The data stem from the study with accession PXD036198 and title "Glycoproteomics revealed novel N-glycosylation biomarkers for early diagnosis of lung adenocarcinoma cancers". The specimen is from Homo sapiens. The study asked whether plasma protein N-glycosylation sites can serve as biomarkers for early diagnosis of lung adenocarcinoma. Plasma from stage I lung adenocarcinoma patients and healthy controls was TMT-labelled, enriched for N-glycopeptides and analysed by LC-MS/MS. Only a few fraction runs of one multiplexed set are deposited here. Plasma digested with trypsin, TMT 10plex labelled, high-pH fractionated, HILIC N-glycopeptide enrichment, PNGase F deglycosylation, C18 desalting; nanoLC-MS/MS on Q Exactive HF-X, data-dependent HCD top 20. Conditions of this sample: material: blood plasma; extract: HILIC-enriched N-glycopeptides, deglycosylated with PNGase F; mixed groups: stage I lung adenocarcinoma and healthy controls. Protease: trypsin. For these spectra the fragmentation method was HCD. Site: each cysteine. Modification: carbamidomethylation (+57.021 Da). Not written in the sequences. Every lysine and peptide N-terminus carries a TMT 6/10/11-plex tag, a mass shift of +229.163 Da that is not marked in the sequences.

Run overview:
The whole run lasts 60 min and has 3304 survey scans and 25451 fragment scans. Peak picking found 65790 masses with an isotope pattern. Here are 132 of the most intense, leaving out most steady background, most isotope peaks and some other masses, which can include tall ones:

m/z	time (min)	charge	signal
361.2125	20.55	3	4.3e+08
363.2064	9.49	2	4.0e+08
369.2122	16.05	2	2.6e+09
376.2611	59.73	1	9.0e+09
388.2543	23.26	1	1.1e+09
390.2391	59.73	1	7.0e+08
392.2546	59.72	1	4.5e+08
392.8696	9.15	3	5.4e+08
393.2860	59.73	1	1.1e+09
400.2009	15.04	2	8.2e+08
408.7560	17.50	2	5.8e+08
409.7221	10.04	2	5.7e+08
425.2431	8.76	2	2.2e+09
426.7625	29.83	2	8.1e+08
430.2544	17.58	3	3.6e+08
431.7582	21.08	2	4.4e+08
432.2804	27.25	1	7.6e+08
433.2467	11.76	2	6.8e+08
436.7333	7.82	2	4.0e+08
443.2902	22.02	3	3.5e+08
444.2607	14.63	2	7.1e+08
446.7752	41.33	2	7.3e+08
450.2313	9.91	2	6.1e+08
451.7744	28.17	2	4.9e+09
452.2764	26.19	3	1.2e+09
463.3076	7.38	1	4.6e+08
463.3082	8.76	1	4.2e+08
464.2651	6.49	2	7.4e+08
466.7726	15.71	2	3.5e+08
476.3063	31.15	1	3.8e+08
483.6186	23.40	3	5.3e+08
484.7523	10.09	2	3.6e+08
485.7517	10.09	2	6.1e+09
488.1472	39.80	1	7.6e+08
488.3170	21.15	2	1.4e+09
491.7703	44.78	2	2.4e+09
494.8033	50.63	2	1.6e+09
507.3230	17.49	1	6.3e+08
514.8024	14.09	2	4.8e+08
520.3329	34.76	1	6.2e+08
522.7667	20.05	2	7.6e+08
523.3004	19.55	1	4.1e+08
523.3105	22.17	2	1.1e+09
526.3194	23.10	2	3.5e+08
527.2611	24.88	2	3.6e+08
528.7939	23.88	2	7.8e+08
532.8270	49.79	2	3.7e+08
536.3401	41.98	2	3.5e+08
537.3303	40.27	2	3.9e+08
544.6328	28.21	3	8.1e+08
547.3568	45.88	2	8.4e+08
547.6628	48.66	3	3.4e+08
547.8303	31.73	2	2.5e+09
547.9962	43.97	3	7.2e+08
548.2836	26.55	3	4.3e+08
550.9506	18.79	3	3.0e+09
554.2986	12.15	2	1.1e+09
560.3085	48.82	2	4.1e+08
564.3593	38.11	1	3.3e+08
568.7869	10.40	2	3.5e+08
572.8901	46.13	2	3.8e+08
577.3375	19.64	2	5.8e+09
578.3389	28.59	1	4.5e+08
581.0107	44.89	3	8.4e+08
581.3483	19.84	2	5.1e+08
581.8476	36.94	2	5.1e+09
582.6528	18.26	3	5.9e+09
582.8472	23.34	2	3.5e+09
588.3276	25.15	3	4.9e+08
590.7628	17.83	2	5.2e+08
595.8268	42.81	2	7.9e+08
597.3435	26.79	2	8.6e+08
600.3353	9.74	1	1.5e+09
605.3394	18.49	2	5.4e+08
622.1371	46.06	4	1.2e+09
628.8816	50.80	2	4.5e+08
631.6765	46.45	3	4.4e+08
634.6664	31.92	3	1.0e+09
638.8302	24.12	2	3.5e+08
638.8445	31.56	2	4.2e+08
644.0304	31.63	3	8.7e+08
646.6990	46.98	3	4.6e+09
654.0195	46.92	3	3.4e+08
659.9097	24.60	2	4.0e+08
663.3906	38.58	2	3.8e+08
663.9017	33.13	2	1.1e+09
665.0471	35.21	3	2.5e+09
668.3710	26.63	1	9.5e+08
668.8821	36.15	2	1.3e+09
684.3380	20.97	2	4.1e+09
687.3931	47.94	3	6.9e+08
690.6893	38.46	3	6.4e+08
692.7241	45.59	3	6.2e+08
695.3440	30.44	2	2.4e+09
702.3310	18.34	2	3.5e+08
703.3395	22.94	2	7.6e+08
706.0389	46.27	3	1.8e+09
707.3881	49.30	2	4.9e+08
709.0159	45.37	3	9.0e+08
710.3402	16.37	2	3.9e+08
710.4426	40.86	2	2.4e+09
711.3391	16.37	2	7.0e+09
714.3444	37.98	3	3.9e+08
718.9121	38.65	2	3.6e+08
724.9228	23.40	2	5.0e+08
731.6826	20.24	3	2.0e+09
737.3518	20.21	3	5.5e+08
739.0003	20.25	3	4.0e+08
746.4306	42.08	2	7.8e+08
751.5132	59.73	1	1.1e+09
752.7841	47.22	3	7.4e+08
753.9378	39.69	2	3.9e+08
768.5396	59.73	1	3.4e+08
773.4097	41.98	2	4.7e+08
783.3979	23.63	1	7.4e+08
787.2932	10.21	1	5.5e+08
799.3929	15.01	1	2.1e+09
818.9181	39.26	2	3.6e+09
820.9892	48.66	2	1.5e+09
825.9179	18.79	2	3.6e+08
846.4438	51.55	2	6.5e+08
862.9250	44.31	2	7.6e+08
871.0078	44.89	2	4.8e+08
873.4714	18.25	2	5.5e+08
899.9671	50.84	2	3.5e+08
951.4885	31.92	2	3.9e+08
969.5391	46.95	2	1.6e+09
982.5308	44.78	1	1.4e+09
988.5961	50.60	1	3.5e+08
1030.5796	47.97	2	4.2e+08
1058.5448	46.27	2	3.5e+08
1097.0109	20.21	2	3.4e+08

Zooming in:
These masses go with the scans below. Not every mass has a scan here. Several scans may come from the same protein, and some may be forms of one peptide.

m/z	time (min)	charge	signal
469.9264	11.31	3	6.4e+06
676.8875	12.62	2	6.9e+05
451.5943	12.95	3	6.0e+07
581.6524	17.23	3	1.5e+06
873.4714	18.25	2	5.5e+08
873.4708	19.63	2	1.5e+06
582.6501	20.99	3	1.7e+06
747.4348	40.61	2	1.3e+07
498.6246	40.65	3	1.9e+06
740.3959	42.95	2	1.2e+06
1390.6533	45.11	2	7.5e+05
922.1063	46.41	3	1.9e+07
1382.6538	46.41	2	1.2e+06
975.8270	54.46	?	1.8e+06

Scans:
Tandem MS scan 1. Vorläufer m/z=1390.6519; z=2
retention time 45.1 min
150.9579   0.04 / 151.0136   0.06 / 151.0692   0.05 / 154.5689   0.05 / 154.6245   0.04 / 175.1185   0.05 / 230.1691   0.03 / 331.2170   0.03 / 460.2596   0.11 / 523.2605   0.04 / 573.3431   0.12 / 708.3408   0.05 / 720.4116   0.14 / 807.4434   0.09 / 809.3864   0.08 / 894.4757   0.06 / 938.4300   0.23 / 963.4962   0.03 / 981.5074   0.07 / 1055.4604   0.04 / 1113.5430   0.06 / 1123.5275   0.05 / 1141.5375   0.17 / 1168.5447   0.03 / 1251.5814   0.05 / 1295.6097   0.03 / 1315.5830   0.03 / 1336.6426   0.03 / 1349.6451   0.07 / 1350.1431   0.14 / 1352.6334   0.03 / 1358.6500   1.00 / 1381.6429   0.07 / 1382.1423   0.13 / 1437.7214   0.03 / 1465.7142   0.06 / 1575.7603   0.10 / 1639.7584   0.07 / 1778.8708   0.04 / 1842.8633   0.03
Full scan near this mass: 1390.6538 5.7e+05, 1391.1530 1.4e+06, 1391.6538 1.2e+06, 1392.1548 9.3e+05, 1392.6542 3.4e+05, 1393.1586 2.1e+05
Peak labels: y1 = 175.12, y4 = 523.26, y6 = 708.34, y7 = 809.39, y8 = 938.43, b1 = 331.22, b2 = 460.26, b3 = 573.34, b4 = 720.41, b5 = 807.44, b6 = 894.48, b7 = 981.51, b8 = 1141.54, b10 = 1295.61, b11 = 1352.63, b12 = 1465.71, b7-H2O = 963.50, b8-H2O = 1123.53, a8 = 1113.54, a12 = 1437.72, cleaved tag = 230.17
Rank 1: TELFSSSCPGGIM(ox)LN(deam)ETGQGYQR via the M+2 peak, 0.85
Source protein: Apolipoprotein M (APOM, O95445)

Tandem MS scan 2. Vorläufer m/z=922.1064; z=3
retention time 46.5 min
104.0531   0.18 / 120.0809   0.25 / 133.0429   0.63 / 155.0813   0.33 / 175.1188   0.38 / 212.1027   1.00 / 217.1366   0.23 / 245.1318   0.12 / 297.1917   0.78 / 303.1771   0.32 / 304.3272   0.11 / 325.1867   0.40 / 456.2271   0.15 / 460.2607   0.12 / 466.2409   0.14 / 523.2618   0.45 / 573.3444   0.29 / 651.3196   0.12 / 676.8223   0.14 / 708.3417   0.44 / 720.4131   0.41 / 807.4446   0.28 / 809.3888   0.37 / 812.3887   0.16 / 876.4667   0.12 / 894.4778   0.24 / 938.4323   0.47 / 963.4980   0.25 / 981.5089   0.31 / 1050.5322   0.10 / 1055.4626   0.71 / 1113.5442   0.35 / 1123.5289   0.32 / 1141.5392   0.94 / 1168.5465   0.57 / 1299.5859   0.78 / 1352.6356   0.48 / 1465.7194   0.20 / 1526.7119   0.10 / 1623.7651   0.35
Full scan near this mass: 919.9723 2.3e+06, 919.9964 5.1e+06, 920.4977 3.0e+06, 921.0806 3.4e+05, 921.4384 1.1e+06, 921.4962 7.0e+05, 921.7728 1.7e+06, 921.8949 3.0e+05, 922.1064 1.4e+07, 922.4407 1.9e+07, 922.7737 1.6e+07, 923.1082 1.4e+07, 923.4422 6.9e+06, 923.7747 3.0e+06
Peak labels: y1 = 175.12, y2 = 303.18, y3 = 466.24, y4 = 523.26, y5 = 651.32, y6 = 708.34, y7 = 809.39, y8 = 938.43, b2 = 460.26, b3 = 573.34, b4 = 720.41, b5 = 807.44, b6 = 894.48, b7 = 981.51, b8 = 1141.54, b11 = 1352.64, b12 = 1465.72, b6-H2O = 876.47, b7-H2O = 963.50, b8-H2O = 1123.53, a8 = 1113.54, int PG = 155.08, int PGG = 212.10, int IM-CO = 217.14, int IM = 245.13, int PGGI = 325.19, int PGGIM = 456.23, Imm-M = 104.05, Imm-F = 120.08, Imm-C(cam) = 133.04
Rank 1: TELFSSSCPGGIMLN(deam)ETGQGYQR via the M+2 peak, 0.85 or TELFSSSCPGGIMLNETGQGYQR via the M+3 peak, 0.05
Deamidation and a 13C precursor both add about 1 Da.
Source protein: Apolipoprotein M (APOM, O95445)

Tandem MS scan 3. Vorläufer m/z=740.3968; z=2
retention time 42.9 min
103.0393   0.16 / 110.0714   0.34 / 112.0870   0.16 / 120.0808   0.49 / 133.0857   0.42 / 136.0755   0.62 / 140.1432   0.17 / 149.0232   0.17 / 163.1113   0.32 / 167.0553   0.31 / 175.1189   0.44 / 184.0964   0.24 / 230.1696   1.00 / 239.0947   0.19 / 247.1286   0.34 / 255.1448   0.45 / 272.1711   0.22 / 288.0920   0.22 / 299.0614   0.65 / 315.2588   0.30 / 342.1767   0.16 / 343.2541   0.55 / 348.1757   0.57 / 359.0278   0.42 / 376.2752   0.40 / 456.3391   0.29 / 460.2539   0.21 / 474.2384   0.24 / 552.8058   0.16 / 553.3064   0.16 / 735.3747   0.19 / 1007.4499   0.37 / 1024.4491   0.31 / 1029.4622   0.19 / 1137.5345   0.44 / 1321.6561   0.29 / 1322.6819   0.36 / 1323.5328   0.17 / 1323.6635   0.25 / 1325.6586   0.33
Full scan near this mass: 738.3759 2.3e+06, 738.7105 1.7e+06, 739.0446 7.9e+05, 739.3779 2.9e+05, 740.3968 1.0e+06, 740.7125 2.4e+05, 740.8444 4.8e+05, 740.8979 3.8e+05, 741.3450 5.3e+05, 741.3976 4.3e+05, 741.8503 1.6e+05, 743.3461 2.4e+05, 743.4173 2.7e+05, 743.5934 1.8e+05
Peak labels: y1 = 175.12, y2 = 272.17, y7 = 735.37, y9 = 1024.45, y10 = 1137.53, b1 = 343.25, b2 = 456.34, y2-NH3 = 255.14, y3-NH3 = 342.18, a1 = 315.26, Imm-R-NH3 = 112.09, Imm-F = 120.08, cleaved tag = 230.17
Rank 1: LICQ(deam)ATGFSPR, 0.98
Source protein: Immunoglobulin heavy constant mu (IGHM, P01871) (or a close relative)

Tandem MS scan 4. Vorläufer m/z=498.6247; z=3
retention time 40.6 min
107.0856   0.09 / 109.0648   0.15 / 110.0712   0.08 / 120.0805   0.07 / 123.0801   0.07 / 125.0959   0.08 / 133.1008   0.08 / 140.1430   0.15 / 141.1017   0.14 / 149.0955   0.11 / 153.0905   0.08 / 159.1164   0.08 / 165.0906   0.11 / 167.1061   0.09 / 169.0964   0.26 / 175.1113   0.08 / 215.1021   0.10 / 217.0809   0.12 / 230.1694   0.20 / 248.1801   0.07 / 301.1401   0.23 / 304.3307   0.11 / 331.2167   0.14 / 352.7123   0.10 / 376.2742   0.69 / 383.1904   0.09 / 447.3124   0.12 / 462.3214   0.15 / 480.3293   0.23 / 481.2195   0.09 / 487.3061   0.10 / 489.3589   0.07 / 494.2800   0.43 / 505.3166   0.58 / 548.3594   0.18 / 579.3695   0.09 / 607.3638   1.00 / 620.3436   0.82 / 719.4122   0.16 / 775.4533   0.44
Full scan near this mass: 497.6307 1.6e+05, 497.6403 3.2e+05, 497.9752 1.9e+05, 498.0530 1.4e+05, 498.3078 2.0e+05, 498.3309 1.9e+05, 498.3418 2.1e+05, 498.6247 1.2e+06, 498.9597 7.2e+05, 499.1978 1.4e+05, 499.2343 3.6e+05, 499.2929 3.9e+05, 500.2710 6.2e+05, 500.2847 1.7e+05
Peak labels: y1 = 376.27, y2 = 505.32, y3 = 620.34, y4 = 719.41, b1 = 331.22, b2 = 494.28, b3 = 607.36, b5 = 775.45, y2-H2O = 487.31, a3 = 579.37, int PA-CO = 141.10, int PA = 169.10, int VD = 215.10, int PAVD = 383.19, cleaved tag = 230.17
Rank 1: TYLPAVDEK, 0.99
Source protein: Apolipoprotein C-II (APOC2, P02655)

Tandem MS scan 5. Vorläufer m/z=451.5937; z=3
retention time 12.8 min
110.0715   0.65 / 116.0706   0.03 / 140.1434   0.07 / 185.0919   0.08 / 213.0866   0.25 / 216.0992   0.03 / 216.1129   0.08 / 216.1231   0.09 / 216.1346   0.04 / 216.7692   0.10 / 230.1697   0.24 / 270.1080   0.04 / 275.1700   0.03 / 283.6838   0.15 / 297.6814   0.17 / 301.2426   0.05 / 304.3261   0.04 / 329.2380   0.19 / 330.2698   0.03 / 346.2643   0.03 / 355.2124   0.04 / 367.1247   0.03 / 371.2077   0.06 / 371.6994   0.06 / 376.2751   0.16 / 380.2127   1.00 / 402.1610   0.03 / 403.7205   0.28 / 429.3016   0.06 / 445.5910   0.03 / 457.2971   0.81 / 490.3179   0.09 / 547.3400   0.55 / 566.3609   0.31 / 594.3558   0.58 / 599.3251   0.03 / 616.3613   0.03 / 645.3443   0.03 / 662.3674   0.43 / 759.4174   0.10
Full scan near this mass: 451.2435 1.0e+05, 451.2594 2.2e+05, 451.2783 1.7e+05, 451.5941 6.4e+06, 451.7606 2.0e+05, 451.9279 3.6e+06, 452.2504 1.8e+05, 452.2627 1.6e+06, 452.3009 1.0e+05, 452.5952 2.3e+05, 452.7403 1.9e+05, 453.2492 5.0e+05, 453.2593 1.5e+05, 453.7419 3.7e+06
Peak labels: y1 = 376.28, y2 = 490.32, y3 = 547.34, y4 = 662.37, y5 = 759.42, y5 2+ = 380.21, b1 = 329.24, b2 = 457.30, b3 = 594.36, b3 2+ = 297.68, b5 2+ = 403.72, y4-NH3 = 645.34, y5-NH3 2+ = 371.70, a1 = 301.24, a2 = 429.30, a3 = 566.36, p-H2O 3+ = 445.59, int PN(deam)-CO = 185.09, int PN(deam) = 213.09, int PN(deam)G = 270.11, Imm-H = 110.07, cleaved tag = 230.17
Rank 1: VQHPN(deam)GNK, 0.99
Source protein: Immunoglobulin heavy constant mu (IGHM, P01871) (or a close relative)

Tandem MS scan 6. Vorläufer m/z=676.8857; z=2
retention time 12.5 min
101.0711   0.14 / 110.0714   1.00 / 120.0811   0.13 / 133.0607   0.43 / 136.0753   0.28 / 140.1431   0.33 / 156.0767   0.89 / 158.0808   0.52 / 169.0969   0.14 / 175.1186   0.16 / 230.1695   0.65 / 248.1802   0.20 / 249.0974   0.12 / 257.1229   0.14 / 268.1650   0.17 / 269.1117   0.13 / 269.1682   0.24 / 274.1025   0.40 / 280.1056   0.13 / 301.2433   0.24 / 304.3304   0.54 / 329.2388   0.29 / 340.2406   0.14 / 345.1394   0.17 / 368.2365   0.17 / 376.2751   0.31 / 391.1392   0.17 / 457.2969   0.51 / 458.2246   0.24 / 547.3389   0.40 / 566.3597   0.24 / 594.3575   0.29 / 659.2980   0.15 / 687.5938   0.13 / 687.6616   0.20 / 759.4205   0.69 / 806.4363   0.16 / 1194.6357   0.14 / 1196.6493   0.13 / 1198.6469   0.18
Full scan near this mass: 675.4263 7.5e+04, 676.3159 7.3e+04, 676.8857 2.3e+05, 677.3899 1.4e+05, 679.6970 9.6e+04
The same neutral mass as scan 5, at another charge and at about the same time. Shared peaks include that scan's b1, b2, b3, y1, y3 and y5.
Peak labels: y1 = 376.28, y3 = 547.34, y5 = 759.42, b1 = 329.24, b2 = 457.30, b3 = 594.36, b5 = 806.44, a1 = 301.24, a3 = 566.36, Imm-Q = 101.07, Imm-H = 110.07, cleaved tag = 230.17
Rank 1: VQHPN(deam)GNK, 0.98
Source protein: Immunoglobulin heavy constant mu (IGHM, P01871) (or a close relative)

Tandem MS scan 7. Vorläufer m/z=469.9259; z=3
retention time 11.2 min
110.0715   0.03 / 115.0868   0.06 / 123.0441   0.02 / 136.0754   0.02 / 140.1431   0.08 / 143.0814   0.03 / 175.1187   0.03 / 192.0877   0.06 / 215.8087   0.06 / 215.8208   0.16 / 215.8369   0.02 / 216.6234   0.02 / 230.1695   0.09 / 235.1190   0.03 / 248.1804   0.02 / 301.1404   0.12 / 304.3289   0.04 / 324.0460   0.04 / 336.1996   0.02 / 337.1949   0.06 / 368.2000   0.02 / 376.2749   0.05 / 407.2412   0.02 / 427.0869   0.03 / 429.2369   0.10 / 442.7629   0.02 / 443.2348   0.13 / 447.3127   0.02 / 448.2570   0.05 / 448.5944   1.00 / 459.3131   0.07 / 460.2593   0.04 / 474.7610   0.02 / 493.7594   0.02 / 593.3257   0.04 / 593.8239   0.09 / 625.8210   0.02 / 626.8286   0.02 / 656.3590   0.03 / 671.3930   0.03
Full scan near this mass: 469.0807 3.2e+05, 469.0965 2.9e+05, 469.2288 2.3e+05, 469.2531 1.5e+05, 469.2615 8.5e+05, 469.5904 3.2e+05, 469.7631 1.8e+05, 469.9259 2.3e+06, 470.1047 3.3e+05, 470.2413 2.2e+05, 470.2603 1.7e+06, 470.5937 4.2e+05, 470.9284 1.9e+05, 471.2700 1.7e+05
Peak labels: y1 = 376.27, y4 2+ = 368.20, y6 2+ = 474.76, b2 = 460.26, b4 2+ = 337.19, b6 2+ = 443.23, y2-CH4SO = 459.31, y4-CH4SO = 671.39, y4-CH4SO 2+ = 336.20, y6-CH4SO 2+ = 442.76, b4-NH3 = 656.36, p-CH4SO 3+ = 448.59, cleaved tag = 230.17
Rank 1: TEGRPDM(ox)K, 0.50
Source protein: Apolipoprotein M (APOM, O95445), if the peptide is right

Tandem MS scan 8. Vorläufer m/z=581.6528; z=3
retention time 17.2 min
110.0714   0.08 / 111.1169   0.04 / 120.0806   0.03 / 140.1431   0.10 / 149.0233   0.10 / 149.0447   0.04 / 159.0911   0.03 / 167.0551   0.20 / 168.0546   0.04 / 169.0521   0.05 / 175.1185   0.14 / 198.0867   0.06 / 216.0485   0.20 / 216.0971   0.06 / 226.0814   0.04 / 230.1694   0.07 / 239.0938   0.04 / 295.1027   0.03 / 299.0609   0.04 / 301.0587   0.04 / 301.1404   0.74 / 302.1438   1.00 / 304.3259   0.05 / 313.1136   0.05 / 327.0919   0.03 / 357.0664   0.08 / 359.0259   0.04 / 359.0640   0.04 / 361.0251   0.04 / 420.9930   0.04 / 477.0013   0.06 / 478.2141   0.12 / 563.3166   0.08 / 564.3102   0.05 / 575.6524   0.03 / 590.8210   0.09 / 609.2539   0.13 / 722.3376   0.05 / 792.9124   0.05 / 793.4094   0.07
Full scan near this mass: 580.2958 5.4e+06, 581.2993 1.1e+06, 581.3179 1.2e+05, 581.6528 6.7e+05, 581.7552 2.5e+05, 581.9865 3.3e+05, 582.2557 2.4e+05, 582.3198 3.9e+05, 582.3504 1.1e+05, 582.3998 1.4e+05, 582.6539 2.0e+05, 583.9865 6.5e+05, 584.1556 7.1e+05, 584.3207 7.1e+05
Peak labels: y1 = 175.12, y5 = 563.32, b6 2+ = 590.82, p-H2O 3+ = 575.65, cleaved tag = 230.17
Rank 1: YKNNSDISSTR, 0.60
Source protein: Immunoglobulin heavy constant mu (IGHM, P01871), if the peptide is right

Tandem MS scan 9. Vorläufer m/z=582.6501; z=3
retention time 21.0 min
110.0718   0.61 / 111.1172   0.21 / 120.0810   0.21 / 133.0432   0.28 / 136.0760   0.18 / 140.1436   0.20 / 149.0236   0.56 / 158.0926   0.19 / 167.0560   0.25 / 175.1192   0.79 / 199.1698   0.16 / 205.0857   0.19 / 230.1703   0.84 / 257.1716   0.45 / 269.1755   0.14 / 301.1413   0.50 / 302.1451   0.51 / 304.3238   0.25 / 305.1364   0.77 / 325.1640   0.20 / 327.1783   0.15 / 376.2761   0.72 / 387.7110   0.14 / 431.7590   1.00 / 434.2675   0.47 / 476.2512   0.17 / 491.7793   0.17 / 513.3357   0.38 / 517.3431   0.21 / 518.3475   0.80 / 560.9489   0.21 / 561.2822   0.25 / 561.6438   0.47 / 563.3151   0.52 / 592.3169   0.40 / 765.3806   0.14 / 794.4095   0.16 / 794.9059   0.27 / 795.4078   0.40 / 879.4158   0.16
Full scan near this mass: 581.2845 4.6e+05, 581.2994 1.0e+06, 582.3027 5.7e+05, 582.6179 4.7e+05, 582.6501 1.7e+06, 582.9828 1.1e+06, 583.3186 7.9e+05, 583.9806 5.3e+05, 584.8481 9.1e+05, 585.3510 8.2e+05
Peak labels: y1 = 175.12, y5 = 563.32, y7 = 765.38, y8 = 879.42, y1-NH3 = 158.09, Imm-Y = 136.08, cleaved tag = 230.17
Rank 1: YKN(deam)NSDISSTR via the M+2 peak, 0.65
Source protein: Immunoglobulin heavy constant mu (IGHM, P01871), if the peptide is right

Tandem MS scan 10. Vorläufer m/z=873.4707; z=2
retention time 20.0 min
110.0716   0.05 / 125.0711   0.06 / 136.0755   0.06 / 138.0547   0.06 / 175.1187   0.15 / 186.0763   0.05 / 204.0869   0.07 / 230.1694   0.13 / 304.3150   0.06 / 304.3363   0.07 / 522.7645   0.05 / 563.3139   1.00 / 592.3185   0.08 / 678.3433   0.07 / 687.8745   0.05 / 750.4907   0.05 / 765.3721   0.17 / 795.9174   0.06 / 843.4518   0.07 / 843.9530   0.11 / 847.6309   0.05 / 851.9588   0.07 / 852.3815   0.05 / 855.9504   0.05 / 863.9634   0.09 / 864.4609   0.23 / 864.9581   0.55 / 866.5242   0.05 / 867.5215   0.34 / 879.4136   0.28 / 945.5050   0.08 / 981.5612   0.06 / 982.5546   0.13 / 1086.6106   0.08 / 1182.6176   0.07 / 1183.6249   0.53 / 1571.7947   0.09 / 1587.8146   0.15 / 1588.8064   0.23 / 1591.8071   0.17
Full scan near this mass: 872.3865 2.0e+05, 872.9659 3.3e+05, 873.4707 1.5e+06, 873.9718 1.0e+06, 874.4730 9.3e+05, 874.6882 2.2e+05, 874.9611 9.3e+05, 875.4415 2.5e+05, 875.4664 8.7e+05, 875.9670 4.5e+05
Peak labels: y1 = 175.12, y5 = 563.31, y6 = 678.34, y7 = 765.37, y8 = 879.41, b2 = 750.49, Imm-Y = 136.08, cleaved tag = 230.17
Rank 1: YKN(deam)NSDISSTR via the M+2 peak, 0.80 or YKNN(deam)SDISSTR via the M+2 peak, 0.05
Source protein: Immunoglobulin heavy constant mu (IGHM, P01871)

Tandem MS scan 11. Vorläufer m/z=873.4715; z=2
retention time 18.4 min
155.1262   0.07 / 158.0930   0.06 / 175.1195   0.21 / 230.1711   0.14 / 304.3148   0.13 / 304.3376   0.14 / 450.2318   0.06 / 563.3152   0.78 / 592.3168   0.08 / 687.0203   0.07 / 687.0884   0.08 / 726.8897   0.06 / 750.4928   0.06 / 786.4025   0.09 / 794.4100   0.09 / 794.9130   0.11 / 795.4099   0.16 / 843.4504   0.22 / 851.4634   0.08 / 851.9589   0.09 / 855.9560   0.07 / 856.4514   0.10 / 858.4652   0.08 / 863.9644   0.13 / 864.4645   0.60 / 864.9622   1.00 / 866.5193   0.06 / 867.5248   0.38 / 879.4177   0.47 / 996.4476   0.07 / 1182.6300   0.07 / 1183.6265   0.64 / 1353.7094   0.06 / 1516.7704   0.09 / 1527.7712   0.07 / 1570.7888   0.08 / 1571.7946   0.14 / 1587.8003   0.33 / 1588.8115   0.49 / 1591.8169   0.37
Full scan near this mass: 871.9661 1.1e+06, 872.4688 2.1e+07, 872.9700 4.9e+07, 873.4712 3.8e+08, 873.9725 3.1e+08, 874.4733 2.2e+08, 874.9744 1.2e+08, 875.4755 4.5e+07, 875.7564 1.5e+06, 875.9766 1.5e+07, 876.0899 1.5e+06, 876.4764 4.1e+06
Peak labels: y1 = 175.12, y4 = 450.23, y5 = 563.32, y8 = 879.42, b2 = 750.49, y1-NH3 = 158.09, cleaved tag = 230.17
Rank 1: YKN(deam)NSDISSTR via the M+2 peak, 0.90
Source protein: Immunoglobulin heavy constant mu (IGHM, P01871)

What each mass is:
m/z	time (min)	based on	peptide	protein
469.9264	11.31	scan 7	TEGRPDM(ox)K (uncertain)	APOM, if the peptide is right
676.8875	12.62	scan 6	VQHPN(deam)GNK	IGHM (or a close relative)
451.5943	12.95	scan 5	VQHPN(deam)GNK	IGHM (or a close relative)
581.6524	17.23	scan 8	YKNNSDISSTR (uncertain)	IGHM, if the peptide is right
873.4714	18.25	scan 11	YKN(deam)NSDISSTR via the M+2 peak	IGHM
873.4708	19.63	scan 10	YKN(deam)NSDISSTR via the M+2 peak (uncertain)	IGHM
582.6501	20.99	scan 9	YKN(deam)NSDISSTR via the M+2 peak (uncertain)	IGHM, if the peptide is right
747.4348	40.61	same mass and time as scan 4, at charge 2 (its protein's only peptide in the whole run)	TYLPAVDEK	APOC2 (rests on one peptide)
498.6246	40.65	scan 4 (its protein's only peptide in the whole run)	TYLPAVDEK	APOC2 (rests on one peptide)
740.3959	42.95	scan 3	LICQ(deam)ATGFSPR	IGHM (or a close relative)
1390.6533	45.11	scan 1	TELFSSSCPGGIM(ox)LN(deam)ETGQGYQR via the M+2 peak	APOM
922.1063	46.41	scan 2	TELFSSSCPGGIMLN(deam)ETGQGYQR via the M+2 peak	APOM
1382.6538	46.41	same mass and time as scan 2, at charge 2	TELFSSSCPGGIMLN(deam)ETGQGYQR via the M+2 peak	APOM
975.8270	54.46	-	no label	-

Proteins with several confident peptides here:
- Scans 3, 5, 6, 10 and 11: 3 peptides of Immunoglobulin heavy constant mu (IGHM, P01871). These scans cover residues 44-54, 90-97 and 132-142 of its 474 residues. 2 of the peptides could also come from a close relative. Scans 8 and 9 may belong here too.